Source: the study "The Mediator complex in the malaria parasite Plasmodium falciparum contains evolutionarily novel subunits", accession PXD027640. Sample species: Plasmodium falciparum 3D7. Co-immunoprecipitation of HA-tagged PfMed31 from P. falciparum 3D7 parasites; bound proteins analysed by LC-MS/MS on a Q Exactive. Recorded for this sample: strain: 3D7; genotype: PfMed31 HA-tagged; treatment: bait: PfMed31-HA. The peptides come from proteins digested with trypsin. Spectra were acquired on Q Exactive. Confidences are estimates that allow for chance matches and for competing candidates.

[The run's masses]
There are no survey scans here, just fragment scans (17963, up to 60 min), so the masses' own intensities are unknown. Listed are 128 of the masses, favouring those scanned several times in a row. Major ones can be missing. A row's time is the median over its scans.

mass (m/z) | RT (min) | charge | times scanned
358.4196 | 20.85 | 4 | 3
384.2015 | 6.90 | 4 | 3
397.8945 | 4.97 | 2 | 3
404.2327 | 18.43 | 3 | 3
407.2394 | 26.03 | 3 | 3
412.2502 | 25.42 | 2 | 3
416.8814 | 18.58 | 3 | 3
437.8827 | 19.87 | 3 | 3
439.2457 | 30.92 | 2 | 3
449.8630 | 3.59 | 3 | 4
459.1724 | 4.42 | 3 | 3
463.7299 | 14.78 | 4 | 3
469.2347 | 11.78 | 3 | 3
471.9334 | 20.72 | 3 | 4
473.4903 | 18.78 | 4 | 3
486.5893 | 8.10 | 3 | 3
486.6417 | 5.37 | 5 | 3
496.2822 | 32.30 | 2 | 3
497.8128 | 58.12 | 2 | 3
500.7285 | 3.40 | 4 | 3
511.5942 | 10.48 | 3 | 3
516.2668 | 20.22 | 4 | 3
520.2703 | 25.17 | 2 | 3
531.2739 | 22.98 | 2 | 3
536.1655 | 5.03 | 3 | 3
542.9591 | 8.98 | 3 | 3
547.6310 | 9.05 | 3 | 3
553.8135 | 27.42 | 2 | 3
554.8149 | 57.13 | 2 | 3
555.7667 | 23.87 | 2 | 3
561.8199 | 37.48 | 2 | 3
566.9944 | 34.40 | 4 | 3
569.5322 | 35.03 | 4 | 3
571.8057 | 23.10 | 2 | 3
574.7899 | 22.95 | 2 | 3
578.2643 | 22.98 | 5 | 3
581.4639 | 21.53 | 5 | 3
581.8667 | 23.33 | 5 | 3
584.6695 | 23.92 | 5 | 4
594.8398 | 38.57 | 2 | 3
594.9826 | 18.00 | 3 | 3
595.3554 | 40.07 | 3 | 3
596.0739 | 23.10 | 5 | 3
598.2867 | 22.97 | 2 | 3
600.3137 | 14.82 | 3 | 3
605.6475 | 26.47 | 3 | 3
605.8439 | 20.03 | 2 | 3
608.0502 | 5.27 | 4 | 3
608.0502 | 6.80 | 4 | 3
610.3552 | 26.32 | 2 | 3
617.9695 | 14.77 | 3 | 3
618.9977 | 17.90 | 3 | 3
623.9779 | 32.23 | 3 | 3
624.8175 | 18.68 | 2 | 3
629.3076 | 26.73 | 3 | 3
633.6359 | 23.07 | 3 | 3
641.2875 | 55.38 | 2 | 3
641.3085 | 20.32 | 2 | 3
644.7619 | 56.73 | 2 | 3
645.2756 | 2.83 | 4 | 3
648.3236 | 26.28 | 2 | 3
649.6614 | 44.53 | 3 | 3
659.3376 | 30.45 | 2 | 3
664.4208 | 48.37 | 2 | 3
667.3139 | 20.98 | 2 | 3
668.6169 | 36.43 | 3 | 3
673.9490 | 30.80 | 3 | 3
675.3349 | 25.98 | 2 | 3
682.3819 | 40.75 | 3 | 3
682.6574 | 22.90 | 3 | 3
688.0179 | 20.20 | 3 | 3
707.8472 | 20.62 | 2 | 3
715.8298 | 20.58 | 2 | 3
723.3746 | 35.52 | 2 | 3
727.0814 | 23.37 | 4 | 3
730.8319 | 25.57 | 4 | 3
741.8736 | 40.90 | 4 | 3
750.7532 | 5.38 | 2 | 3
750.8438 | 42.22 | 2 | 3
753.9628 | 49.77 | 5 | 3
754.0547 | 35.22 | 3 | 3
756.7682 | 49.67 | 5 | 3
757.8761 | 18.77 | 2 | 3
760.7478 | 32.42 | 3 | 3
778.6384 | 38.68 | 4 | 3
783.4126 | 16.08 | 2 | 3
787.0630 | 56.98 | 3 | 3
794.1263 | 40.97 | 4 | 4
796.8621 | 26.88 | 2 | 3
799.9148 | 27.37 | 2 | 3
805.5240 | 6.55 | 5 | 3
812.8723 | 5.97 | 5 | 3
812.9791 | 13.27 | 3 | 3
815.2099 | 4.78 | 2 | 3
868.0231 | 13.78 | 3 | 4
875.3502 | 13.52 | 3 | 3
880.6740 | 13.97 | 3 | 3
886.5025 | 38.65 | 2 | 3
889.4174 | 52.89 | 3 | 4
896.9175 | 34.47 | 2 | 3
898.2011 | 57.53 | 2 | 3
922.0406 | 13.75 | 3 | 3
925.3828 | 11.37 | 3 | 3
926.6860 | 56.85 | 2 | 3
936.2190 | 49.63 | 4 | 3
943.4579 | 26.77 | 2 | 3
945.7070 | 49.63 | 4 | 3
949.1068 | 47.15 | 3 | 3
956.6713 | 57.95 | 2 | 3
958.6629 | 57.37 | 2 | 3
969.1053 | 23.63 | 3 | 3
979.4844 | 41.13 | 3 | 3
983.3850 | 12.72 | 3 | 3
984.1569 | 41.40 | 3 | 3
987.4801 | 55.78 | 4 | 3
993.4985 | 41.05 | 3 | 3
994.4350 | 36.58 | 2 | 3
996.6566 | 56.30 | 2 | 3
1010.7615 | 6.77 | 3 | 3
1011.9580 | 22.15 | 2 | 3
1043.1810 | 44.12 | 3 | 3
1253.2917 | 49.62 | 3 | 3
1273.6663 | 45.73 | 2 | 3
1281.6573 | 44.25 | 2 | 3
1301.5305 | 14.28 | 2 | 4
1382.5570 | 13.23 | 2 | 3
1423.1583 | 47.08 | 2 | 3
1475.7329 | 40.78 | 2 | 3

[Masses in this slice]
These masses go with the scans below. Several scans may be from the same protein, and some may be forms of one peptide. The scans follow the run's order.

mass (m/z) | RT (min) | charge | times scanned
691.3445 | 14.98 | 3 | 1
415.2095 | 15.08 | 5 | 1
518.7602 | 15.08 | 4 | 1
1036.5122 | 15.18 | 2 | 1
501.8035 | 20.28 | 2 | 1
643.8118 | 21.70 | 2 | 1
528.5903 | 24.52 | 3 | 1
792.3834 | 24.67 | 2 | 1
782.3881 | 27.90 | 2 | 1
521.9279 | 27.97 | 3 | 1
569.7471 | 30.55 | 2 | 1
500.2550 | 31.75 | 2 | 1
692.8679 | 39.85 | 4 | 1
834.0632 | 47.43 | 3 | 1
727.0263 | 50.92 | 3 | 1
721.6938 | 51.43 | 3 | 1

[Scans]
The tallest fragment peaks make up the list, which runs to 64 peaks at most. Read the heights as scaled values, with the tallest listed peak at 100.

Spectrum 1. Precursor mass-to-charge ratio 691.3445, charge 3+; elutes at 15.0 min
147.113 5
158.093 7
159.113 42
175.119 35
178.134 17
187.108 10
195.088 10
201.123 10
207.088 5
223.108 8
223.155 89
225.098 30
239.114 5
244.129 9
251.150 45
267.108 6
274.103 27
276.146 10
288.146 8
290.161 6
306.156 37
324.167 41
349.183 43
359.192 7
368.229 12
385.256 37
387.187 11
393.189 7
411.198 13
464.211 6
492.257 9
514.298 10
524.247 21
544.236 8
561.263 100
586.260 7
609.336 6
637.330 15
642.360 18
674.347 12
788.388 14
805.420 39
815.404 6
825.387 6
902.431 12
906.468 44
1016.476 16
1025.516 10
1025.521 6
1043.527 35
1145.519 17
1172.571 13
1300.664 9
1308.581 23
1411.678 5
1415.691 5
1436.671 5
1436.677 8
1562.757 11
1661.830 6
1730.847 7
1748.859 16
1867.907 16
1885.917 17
Annotation: 175.119 is y1, 385.256 is y3, 514.298 is y4, 642.360 is y5, 805.420 is y6, 906.468 is y7, 1043.527 is y8, 1172.571 is y9, 1300.664 is y10, 1415.691 is y11, 1562.757 is y12, 1661.830 is y13, 1748.859 is y14, 1885.917 is y15, 187.108 is b2, 324.167 is b3, 411.198 is b4, 158.093 is y1-NH3, 368.229 is y3-NH3, 788.388 is y6-NH3, 1025.516 is y8-H2O, 1730.847 is y14-H2O, 1867.907 is y15-H2O, 306.156 is b3-H2O, 393.189 is b4-H2O, 492.257 is b5-H2O, 159.113 is a2, 207.088 is internal HS-H2O, 225.098 is internal HS, 239.114 is internal HT, 244.129 is internal DK, 267.108 is internal EH
Best match: SVHSVFDKEHTYQEPLR, 99%
From: Glutamate dehydrogenase, putative (PF3D7_0802000, Q8IAM0)

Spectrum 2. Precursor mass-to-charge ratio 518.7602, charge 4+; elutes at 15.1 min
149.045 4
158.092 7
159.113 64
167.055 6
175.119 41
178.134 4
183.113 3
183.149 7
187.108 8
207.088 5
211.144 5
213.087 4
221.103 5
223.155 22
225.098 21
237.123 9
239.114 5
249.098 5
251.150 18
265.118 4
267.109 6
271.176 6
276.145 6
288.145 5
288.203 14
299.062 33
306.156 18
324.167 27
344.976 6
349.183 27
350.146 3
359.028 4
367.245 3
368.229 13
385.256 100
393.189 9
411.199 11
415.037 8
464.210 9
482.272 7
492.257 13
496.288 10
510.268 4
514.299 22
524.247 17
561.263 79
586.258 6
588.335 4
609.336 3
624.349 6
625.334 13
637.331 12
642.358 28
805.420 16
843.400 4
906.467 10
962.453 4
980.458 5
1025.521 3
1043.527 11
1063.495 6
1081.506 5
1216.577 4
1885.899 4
Same neutral mass as scan 1, at another charge and at about the same time. Recurring here: that scan's b4, y1, y3, y4, y5, y6, y7 and y8.
Annotation: 175.119 is y1, 288.203 is y2, 385.256 is y3, 514.299 is y4, 642.358 is y5, 805.420 is y6, 906.467 is y7, 1043.527 is y8, 187.108 is b2, 324.167 is b3, 411.199 is b4, 510.268 is b5, 158.092 is y1-NH3, 271.176 is y2-NH3, 367.245 is y3-H2O, 368.229 is y3-NH3, 496.288 is y4-H2O, 624.349 is y5-H2O, 625.334 is y5-NH3, 1025.521 is y8-H2O, 306.156 is b3-H2O, 393.189 is b4-H2O, 492.257 is b5-H2O, 159.113 is a2, 482.272 is a5, 183.149 is internal PL-CO, 207.088 is internal HS-H2O, 211.144 is internal PL, 221.103 is internal HT-H2O, 225.098 is internal HS, 237.123 is internal TY-CO, 239.114 is internal HT, 249.098 is internal EH-H2O, 265.118 is internal TY, 267.109 is internal EH
Best match: SVHSVFDKEHTYQEPLR, 99%
From: Glutamate dehydrogenase, putative (PF3D7_0802000, Q8IAM0)

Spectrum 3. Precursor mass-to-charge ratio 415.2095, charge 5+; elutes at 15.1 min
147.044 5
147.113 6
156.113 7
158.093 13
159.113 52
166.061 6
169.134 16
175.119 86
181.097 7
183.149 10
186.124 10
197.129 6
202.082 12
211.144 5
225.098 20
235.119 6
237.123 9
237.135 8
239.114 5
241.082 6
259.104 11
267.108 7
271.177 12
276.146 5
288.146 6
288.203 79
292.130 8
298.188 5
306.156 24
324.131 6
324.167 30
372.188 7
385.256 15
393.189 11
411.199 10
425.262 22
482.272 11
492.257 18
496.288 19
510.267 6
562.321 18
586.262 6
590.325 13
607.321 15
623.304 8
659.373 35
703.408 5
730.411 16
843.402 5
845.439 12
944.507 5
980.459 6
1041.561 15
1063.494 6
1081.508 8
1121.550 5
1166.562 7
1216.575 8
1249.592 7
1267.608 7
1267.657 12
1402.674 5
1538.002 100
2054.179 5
The same neutral mass as scan 1, at another charge and at about the same time. Recurring here: scan 1's b3, b4, y1 and y3.
Annotation: 175.119 is y1, 288.203 is y2, 385.256 is y3, 324.167 is b3, 411.199 is b4, 510.267 is b5, 1166.562 is b10, 1267.608 is b11, 158.093 is y1-NH3, 271.177 is y2-NH3, 496.288 is y4-H2O, 306.156 is b3-H2O, 393.189 is b4-H2O, 492.257 is b5-H2O, 1249.592 is b11-H2O, 159.113 is a2, 482.272 is a5, 183.149 is internal PL-CO, 211.144 is internal PL, 225.098 is internal HS, 237.135 is internal VH, 239.114 is internal HT, 267.108 is internal EH, 292.130 is internal YQ
Best match: SVHSVFDKEHTYQEPLR, 98%
From: Glutamate dehydrogenase, putative (PF3D7_0802000, Q8IAM0)

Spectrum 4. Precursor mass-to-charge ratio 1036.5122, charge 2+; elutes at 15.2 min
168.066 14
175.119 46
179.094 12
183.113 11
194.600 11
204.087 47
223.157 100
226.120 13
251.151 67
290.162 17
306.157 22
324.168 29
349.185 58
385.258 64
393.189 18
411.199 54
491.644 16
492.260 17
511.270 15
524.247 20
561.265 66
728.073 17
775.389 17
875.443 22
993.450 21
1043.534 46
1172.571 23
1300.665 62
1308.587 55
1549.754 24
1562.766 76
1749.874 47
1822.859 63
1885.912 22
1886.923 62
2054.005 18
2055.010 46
The same neutral mass as scan 3, at another charge and at about the same time. Shared peaks include scan 3's b3, b4, y1 and y3.
Annotation: 175.119 is y1, 385.258 is y3, 1043.534 is y8, 1172.571 is y9, 1300.665 is y10, 1562.766 is y12, 1885.912 is y15, 324.168 is b3, 411.199 is b4, 306.157 is b3-H2O, 393.189 is b4-H2O, 492.260 is b5-H2O
Best match: SVHSVFDKEHTYQEPLR, 99%
From: Glutamate dehydrogenase, putative (PF3D7_0802000, Q8IAM0)

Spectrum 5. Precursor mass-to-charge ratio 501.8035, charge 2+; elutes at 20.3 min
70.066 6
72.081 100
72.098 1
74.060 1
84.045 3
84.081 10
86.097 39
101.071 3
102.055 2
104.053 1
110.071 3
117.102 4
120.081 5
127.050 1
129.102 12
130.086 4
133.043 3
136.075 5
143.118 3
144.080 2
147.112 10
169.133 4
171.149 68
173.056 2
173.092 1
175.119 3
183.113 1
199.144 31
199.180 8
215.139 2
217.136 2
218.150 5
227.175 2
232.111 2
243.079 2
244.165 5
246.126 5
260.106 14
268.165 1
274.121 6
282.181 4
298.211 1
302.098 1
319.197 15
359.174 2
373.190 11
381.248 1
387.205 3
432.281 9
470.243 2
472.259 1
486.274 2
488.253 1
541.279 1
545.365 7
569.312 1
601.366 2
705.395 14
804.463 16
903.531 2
Annotation: 147.112 is y1, 218.150 is y2, 319.197 is y3, 432.281 is y4, 545.365 is y5, 705.395 is y6, 804.463 is y7, 903.531 is y8, 199.144 is b2, 298.211 is b3, 129.102 is y1-H2O, 130.086 is y1-NH3, 171.149 is a2, 173.092 is internal TA, 199.180 is internal II-CO, 215.139 is internal IT, 227.175 is internal II, 232.111 is internal VC(+57.02)-CO, 246.126 is internal C(+57.02)I-CO, 260.106 is internal VC(+57.02), 274.121 is internal C(+57.02)I, 359.174 is internal VVC(+57.02), 373.190 is internal VC(+57.02)I, 387.205 is internal C(+57.02)II, 472.259 is internal VVC(+57.02)I, 486.274 is internal VC(+57.02)II, 488.253 is internal C(+57.02)IIT, 72.081 is imm(V), 74.060 is imm(T), 84.081 is imm(K-NH3), 86.097 is imm(L/I), 133.043 is imm(C(cam))
Best match: VVVC(+57.02)IITAK, 99%
From: Glutamate dehydrogenase, putative (PF3D7_0802000, Q8IAM0)

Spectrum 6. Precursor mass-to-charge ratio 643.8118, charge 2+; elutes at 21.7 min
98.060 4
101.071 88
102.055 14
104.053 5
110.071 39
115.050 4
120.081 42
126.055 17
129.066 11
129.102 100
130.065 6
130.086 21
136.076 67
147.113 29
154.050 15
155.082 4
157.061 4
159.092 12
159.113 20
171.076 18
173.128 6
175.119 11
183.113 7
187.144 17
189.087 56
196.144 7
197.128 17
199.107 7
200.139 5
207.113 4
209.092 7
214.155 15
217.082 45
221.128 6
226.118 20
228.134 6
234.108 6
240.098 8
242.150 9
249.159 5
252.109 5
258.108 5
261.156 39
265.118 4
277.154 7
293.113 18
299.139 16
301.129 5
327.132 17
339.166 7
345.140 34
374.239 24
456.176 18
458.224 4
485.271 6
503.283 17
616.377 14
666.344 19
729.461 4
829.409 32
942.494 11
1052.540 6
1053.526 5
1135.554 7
Annotation: 147.113 is y1, 261.156 is y2, 374.239 is y3, 503.283 is y4, 666.344 is y5, 829.409 is y6, 942.494 is y7, 217.082 is b2, 345.140 is b3, 458.224 is b4, 129.102 is y1-H2O, 130.086 is y1-NH3, 485.271 is y4-H2O, 1052.540 is y8-H2O, 1053.526 is y8-NH3, 327.132 is b3-H2O, 189.087 is a2, 456.176 is internal YYE, 101.071 is imm(Q), 102.055 is imm(E), 136.076 is imm(Y)
Best match: SEQIYYELNK, 90%
From: Glutamate dehydrogenase, putative (PF3D7_0802000, Q8IAM0)

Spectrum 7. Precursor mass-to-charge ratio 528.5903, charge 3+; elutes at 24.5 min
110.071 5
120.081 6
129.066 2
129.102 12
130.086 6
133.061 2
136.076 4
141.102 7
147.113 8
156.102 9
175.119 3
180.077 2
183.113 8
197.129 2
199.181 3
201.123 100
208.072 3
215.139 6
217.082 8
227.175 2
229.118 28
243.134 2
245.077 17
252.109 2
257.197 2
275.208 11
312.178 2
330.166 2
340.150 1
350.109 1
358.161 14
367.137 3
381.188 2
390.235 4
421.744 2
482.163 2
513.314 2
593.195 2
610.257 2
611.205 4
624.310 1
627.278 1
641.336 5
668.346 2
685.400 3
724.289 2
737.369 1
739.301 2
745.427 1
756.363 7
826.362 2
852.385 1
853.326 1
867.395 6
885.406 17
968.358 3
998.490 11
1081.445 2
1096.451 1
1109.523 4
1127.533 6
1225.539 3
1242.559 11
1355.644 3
Annotation: 147.113 is y1, 275.208 is y2, 390.235 is y3, 641.336 is y5, 756.363 is y6, 885.406 is y7, 998.490 is y8, 1127.533 is y9, 1242.559 is y10, 1355.644 is y11, 229.118 is b2, 129.102 is y1-H2O, 130.086 is y1-NH3, 257.197 is y2-H2O, 624.310 is y5-NH3, 867.395 is y7-H2O, 1109.523 is y9-H2O, 1225.539 is y10-NH3, 201.123 is a2, 199.181 is internal II-CO, 215.139 is internal EI-CO, 217.082 is internal DE-CO, 227.175 is internal II, 243.134 is internal EI, 245.077 is internal DE, 252.109 is internal NH, 340.150 is internal IDE-H2O, 358.161 is internal IDE, 367.137 is internal DNH, 381.188 is internal HDK, 482.163 is internal DNHD, 110.071 is imm(H)
Best match: DIIDEIEDNHDKK, 99%
From: Glutamate dehydrogenase, putative (PF3D7_0802000, Q8IAM0)

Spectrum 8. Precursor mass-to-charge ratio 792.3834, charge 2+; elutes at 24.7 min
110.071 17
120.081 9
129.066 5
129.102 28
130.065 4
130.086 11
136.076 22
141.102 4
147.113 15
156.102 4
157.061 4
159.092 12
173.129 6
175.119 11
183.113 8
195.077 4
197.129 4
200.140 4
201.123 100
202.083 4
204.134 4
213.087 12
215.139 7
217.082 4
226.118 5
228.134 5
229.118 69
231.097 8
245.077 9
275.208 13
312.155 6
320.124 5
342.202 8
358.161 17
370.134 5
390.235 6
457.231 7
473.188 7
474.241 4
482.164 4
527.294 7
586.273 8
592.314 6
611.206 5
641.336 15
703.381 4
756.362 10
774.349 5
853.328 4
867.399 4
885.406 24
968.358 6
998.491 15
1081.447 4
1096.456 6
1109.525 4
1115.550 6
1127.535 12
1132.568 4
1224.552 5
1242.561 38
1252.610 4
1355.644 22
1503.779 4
The same neutral mass as scan 7, in a different charge state and at about the same time. Shared peaks include that scan's y3, y5, y6, y7, y8, y9, y10 and y11.
Annotation: 147.113 is y1, 275.208 is y2, 390.235 is y3, 527.294 is y4, 641.336 is y5, 756.362 is y6, 885.406 is y7, 998.491 is y8, 1127.535 is y9, 1242.561 is y10, 1355.644 is y11, 229.118 is b2, 342.202 is b3, 457.231 is b4, 586.273 is b5, 129.102 is y1-H2O, 130.086 is y1-NH3, 867.399 is y7-H2O, 1109.525 is y9-H2O, 1224.552 is y10-H2O, 201.123 is a2, 217.082 is internal DE-CO, 245.077 is internal DE, 358.161 is internal IDE, 482.164 is internal DNHD, 110.071 is imm(H)
Best match: DIIDEIEDNHDKK, 99%
From: Glutamate dehydrogenase, putative (PF3D7_0802000, Q8IAM0)

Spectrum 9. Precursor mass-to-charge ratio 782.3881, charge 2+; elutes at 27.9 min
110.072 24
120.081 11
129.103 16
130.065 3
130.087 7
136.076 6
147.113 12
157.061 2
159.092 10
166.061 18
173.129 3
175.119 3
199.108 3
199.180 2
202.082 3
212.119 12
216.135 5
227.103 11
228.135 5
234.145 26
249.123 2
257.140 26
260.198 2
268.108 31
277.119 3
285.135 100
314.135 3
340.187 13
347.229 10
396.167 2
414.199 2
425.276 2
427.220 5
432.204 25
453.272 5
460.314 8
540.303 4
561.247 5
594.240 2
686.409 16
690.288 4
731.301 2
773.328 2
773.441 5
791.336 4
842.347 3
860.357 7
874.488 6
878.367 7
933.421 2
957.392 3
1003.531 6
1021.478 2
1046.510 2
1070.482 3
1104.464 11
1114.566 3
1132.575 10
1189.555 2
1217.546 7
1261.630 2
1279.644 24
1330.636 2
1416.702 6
Annotation: 147.113 is y1, 234.145 is y2, 347.229 is y3, 460.314 is y4, 686.409 is y6, 773.441 is y7, 874.488 is y8, 1003.531 is y9, 1132.575 is y10, 1279.644 is y11, 1416.702 is y12, 285.135 is b2, 432.204 is b3, 561.247 is b4, 690.288 is b5, 791.336 is b6, 878.367 is b7, 1104.464 is b9, 1217.546 is b10, 1330.636 is b11, 129.103 is y1-H2O, 130.087 is y1-NH3, 216.135 is y2-H2O, 1114.566 is y10-H2O, 1261.630 is y11-H2O, 773.328 is b6-H2O, 860.357 is b7-H2O, 257.140 is a2, 1189.555 is a10, 199.108 is internal PE-CO, 227.103 is internal PE, 249.123 is internal FE-CO, 277.119 is internal FE, 314.135 is internal SPE, 340.187 is internal PEL, 427.220 is internal SPEL, 453.272 is internal PELI, 540.303 is internal PELIS, 110.072 is imm(H), 120.081 is imm(F)
Best match: FHFEETSPELISK, 99%
From: Glutamate dehydrogenase, putative (PF3D7_0802000, Q8IAM0)

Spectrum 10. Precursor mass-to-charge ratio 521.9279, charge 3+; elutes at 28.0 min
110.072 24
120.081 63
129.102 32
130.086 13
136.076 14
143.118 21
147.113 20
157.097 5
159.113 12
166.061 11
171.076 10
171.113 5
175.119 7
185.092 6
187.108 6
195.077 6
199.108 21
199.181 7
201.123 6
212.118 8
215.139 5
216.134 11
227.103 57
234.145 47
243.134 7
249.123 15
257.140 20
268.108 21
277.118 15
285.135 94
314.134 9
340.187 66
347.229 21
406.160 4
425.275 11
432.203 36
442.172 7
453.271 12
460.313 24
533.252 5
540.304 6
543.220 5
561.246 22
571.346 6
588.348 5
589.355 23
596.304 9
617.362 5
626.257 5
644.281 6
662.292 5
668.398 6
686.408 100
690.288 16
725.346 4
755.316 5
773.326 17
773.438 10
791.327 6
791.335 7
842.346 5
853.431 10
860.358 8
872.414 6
Same neutral mass as scan 9, in a different charge state and at about the same time. Recurring here: that scan's b5, b6, y1, y2, y3, y4, y6 and y7.
Annotation: 147.113 is y1, 234.145 is y2, 347.229 is y3, 460.313 is y4, 589.355 is y5, 686.408 is y6, 773.438 is y7, 285.135 is b2, 432.203 is b3, 561.246 is b4, 690.288 is b5, 791.335 is b6, 129.102 is y1-H2O, 130.086 is y1-NH3, 216.134 is y2-H2O, 571.346 is y5-H2O, 668.398 is y6-H2O, 773.326 is b6-H2O, 860.358 is b7-H2O, 257.140 is a2, 533.252 is a4, 662.292 is a5, 157.097 is internal SP-CO, 185.092 is internal SP, 199.108 is internal PE-CO, 201.123 is internal IS, 215.139 is internal EL-CO, 227.103 is internal PE, 243.134 is internal EL, 249.123 is internal FE-CO, 277.118 is internal FE, 314.134 is internal SPE, 340.187 is internal PEL, 406.160 is internal FEE, 453.271 is internal PELI, 540.304 is internal PELIS, 543.220 is internal HFEE, 110.072 is imm(H), 120.081 is imm(F)
Best match: FHFEETSPELISK, 99%
From: Glutamate dehydrogenase, putative (PF3D7_0802000, Q8IAM0)

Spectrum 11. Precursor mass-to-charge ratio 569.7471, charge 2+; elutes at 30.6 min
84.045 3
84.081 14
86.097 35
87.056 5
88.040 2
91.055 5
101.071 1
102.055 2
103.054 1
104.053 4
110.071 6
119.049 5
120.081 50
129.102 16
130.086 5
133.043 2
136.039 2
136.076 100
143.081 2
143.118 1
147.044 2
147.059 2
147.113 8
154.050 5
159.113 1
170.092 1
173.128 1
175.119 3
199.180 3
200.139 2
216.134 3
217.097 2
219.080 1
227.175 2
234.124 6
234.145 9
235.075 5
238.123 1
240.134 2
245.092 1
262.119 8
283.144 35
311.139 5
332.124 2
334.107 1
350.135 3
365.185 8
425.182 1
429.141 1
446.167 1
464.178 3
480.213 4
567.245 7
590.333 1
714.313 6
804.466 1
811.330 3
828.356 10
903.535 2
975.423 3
Annotation: 147.113 is y1, 234.145 is y2, 365.185 is y3, 480.213 is y4, 567.245 is y5, 714.313 is y6, 828.356 is y7, 975.423 is y8, 311.139 is b2, 425.182 is b3, 129.102 is y1-H2O, 130.086 is y1-NH3, 216.134 is y2-H2O, 811.330 is y7-NH3, 283.144 is a2, 219.080 is internal MS, 234.124 is internal FN-CO, 262.119 is internal FN, 332.124 is internal FSD-H2O, 334.107 is internal SDM, 350.135 is internal FSD, 464.178 is internal NFSD, 84.081 is imm(K-NH3), 87.056 is imm(N), 88.040 is imm(D), 104.053 is imm(M), 120.081 is imm(F), 136.076 is imm(Y)
Best match: YFNFSDMSK, 99%
From: Glutamate dehydrogenase, putative (PF3D7_0802000, Q8IAM0)

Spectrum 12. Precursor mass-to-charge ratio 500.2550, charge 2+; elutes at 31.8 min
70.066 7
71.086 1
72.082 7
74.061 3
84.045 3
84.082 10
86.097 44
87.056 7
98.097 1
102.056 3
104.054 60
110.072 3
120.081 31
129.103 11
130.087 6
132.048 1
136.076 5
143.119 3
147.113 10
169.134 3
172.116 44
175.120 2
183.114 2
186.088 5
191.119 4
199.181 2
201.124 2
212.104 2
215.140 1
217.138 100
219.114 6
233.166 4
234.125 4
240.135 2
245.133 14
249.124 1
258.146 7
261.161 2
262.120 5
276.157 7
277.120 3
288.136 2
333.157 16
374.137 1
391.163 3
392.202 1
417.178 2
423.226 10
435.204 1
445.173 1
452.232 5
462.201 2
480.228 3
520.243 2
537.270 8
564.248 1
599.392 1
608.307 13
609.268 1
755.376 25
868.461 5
Annotation: 147.113 is y1, 276.157 is y2, 423.226 is y3, 537.270 is y4, 608.307 is y5, 755.376 is y6, 868.461 is y7, 245.133 is b2, 392.202 is b3, 129.103 is y1-H2O, 130.087 is y1-NH3, 258.146 is y2-H2O, 520.243 is y4-NH3, 217.138 is a2, 186.088 is internal AN, 191.119 is internal FA-CO, 219.114 is internal FA, 233.166 is internal LF-CO, 234.125 is internal NF-CO, 249.124 is internal FE-CO, 261.161 is internal LF, 262.120 is internal NF, 277.120 is internal FE, 333.157 is internal FAN, 391.163 is internal NFE, 462.201 is internal ANFE, 480.228 is internal FANF, 84.045 is imm(E-H2O), 84.082 is imm(K-NH3), 86.097 is imm(L/I), 87.056 is imm(N), 102.056 is imm(E), 104.054 is imm(M), 120.081 is imm(F)
Best match: MLFANFEK, 90%
From: Glutamate dehydrogenase, putative (PF3D7_0802000, Q8IAM0)

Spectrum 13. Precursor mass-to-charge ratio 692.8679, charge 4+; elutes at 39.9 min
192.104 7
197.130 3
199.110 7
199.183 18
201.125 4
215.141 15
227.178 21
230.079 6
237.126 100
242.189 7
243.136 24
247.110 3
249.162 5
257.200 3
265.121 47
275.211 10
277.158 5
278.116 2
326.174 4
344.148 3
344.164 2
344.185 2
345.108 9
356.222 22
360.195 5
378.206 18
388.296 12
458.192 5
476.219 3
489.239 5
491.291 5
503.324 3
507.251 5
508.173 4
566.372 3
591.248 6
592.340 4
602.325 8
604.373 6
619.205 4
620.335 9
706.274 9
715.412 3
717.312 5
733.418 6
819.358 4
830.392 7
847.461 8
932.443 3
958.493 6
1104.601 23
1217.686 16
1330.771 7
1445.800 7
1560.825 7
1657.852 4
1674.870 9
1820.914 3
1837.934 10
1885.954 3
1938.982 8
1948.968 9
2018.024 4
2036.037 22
Annotation: 275.211 is y2, 388.296 is y3, 503.324 is y4, 604.373 is y5, 847.461 is y7, 326.174 is y8+++, 1104.601 is y9, 1217.686 is y10, 1330.771 is y11, 1445.800 is y12, 1560.825 is y13, 1674.870 is y14, 1837.934 is y15, 1938.982 is y16, 265.121 is b2, 378.206 is b3, 491.291 is b4, 620.335 is b5, 733.418 is b6, 2036.037 is b17, 257.200 is y2-H2O, 958.493 is y8-H2O, 1657.852 is y14-NH3, 1820.914 is y15-NH3, 247.110 is b2-H2O, 360.195 is b3-H2O, 602.325 is b5-H2O, 715.412 is b6-H2O, 2018.024 is b17-H2O, 237.126 is a2, 592.340 is a5, 199.110 is internal PT, 199.183 is internal IL-CO, 215.141 is internal LE-CO, 227.178 is internal IL, 230.079 is internal ND, 242.189 is internal IK, 243.136 is internal LE, 249.162 is internal YI-CO, 277.158 is internal YI, 278.116 is internal YN, 344.148 is internal DDI, 345.108 is internal NDD, 356.222 is internal ILE, 458.192 is internal NDDI, 476.219 is internal PTYN, 508.173 is internal YNDD, 591.248 is internal PTYND, 706.274 is internal PTYNDD
Best match: TYILELPTYNDDIIKENETDLKK, 90%
From: Glutamate dehydrogenase, putative (PF3D7_0802000, Q8IAM0)

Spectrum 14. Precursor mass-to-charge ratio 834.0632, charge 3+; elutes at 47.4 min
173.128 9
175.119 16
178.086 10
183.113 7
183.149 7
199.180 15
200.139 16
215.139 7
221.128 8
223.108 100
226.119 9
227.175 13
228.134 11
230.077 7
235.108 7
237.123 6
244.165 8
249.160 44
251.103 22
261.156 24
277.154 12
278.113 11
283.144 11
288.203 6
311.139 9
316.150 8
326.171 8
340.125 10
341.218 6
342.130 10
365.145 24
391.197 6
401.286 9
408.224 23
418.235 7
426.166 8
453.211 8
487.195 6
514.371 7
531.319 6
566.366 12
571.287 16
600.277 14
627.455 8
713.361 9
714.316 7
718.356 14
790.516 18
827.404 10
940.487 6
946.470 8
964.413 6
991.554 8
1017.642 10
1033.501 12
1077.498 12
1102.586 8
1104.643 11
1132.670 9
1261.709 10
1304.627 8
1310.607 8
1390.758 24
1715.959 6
Annotation: 261.156 is y2, 408.224 is y3, 571.287 is y4, 718.356 is y5, 946.470 is y7, 1033.501 is y8, 1310.607 is y10, 251.103 is b2, 365.145 is b3, 964.413 is b8, 1077.498 is b9, 1304.627 is b11, 391.197 is y3-NH3, 223.108 is a2, 316.150 is internal SID, 340.125 is internal SDH, 341.218 is internal LIN, 426.166 is internal DFY, 453.211 is internal SDHL, 487.195 is internal FSDH
Best match: SYNLFSDHLINYSIDFYFNK, 99%
From: Glutamate dehydrogenase, putative (PF3D7_0802000, Q8IAM0)
Probable co-eluting peptide: YIEEDNLYLLIIR/2 at m/z 833.96, with 175.119 is y1, 277.154 is b2, 288.203 is y2, 401.286 is y3, 514.371 is y4, 627.455 is y5, 790.516 is y6, 1017.642 is y8, 1132.670 is y9, 1261.709 is y10, 1390.758 is y11

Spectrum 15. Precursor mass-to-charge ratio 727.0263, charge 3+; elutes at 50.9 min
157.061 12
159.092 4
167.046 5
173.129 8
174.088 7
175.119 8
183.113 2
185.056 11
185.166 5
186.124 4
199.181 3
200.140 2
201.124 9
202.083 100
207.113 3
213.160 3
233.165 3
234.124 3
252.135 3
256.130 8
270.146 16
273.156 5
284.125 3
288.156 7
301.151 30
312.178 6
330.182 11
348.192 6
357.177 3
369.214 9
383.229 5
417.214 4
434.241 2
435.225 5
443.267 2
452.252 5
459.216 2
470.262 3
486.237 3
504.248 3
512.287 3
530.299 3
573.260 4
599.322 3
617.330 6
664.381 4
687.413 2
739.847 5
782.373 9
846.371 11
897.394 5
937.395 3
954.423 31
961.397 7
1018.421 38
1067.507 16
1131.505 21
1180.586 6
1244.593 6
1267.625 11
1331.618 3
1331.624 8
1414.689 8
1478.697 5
Annotation: 175.119 is y1, 312.178 is y2, 459.216 is y3, 573.260 is y4, 846.371 is y6, 961.397 is y7, 1018.421 is y8, 1131.505 is y9, 1244.593 is y10, 1331.618 is y11, 1478.697 is y12, 739.847 is y12++, 202.083 is b2, 301.151 is b3, 782.373 is y6-CH4SO, 954.423 is y8-CH4SO, 1067.507 is y9-CH4SO, 1180.586 is y10-CH4SO, 1267.625 is y11-CH4SO, 1414.689 is y12-CH4SO, 185.056 is b2-NH3, 284.125 is b3-NH3, 174.088 is a2, 273.156 is a3, 173.129 is internal IS-CO, 183.113 is internal IS-H2O, 185.166 is internal VI-CO, 201.124 is internal IS, 213.160 is internal VI, 270.146 is internal ISS-H2O, 288.156 is internal ISS, 330.182 is internal SIF-H2O, 348.192 is internal SIF, 435.225 is internal SSIF
Best match: SNVISSIFSLIGDC(+57.02)LNM(+15.99)HR, 99%
From: Glutamate dehydrogenase, putative (PF3D7_0802000, Q8IAM0)

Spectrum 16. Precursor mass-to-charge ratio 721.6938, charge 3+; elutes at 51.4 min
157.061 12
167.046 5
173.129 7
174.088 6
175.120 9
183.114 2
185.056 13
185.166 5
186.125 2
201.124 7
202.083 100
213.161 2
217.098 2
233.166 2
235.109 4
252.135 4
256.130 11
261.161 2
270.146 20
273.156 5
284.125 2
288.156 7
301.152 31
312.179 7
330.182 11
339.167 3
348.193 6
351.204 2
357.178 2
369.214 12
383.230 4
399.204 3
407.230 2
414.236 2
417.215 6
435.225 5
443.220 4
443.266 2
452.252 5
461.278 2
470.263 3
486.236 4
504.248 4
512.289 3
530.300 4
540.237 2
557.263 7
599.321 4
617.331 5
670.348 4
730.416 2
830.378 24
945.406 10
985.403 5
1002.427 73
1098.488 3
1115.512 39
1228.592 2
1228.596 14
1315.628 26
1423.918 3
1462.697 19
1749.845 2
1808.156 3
Relative to scan 15, the neutral mass is about 16.00 Da lighter. The peaks in common include scan 15's b2, b3, y1 and y2. Shifted by that mass: that scan's y3 to 443.220, y4 to 557.263, y6 to 830.378, y7 to 945.406, y8 to 1002.427.
Annotation: 175.120 is y1, 312.179 is y2, 443.220 is y3, 557.263 is y4, 670.348 is y5, 830.378 is y6, 945.406 is y7, 1002.427 is y8, 1115.512 is y9, 1228.592 is y10, 1315.628 is y11, 1462.697 is y12, 1749.845 is y15, 202.083 is b2, 301.152 is b3, 414.236 is b4, 540.237 is y4-NH3, 985.403 is y8-NH3, 1098.488 is y9-NH3, 185.056 is b2-NH3, 284.125 is b3-NH3, 174.088 is a2, 273.156 is a3, 173.129 is internal IS-CO, 183.114 is internal IS-H2O, 185.166 is internal VI-CO, 201.124 is internal IS, 213.161 is internal VI, 217.098 is internal FS-H2O, 233.166 is internal IF-CO, 235.109 is internal FS, 261.161 is internal IF, 270.146 is internal ISS-H2O, 288.156 is internal ISS, 330.182 is internal SIF-H2O, 348.193 is internal SIF, 435.225 is internal SSIF, 461.278 is internal IFSL
Best match: SNVISSIFSLIGDC(+57.02)LNMHR, 99%
From: Glutamate dehydrogenase, putative (PF3D7_0802000, Q8IAM0)

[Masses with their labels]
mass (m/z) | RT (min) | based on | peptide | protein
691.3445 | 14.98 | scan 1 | SVHSVFDKEHTYQEPLR | Glutamate dehydrogenase, putative (Q8IAM0)
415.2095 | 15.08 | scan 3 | SVHSVFDKEHTYQEPLR | Glutamate dehydrogenase, putative (Q8IAM0)
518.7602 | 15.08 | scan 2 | SVHSVFDKEHTYQEPLR | Glutamate dehydrogenase, putative (Q8IAM0)
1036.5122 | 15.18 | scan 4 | SVHSVFDKEHTYQEPLR | Glutamate dehydrogenase, putative (Q8IAM0)
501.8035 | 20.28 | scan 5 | VVVC(+57.02)IITAK | Glutamate dehydrogenase, putative (Q8IAM0)
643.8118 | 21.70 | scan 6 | SEQIYYELNK | Glutamate dehydrogenase, putative (Q8IAM0)
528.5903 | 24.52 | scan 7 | DIIDEIEDNHDKK | Glutamate dehydrogenase, putative (Q8IAM0)
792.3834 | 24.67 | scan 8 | DIIDEIEDNHDKK | Glutamate dehydrogenase, putative (Q8IAM0)
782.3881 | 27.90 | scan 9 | FHFEETSPELISK | Glutamate dehydrogenase, putative (Q8IAM0)
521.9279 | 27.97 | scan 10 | FHFEETSPELISK | Glutamate dehydrogenase, putative (Q8IAM0)
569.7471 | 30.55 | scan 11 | YFNFSDMSK | Glutamate dehydrogenase, putative (Q8IAM0)
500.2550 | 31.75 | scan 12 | MLFANFEK | Glutamate dehydrogenase, putative (Q8IAM0)
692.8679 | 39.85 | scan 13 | TYILELPTYNDDIIKENETDLKK | Glutamate dehydrogenase, putative (Q8IAM0)
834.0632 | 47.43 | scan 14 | SYNLFSDHLINYSIDFYFNK | Glutamate dehydrogenase, putative (Q8IAM0)
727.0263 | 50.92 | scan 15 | SNVISSIFSLIGDC(+57.02)LNM(+15.99)HR | Glutamate dehydrogenase, putative (Q8IAM0)
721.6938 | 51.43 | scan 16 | SNVISSIFSLIGDC(+57.02)LNMHR | Glutamate dehydrogenase, putative (Q8IAM0)

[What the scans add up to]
- Scans 1, 2, 3, 4, 5, 6, 7, 8, 9, 10, 11, 12, 13, 14, 15 and 16: 10 peptides of Glutamate dehydrogenase, putative (PF3D7_0802000, Q8IAM0). These scans cover residues 45-64, 70-91, 140-148, 158-197, 212-221, 253-271, 431-438 and 516-528 of its 1397 residues.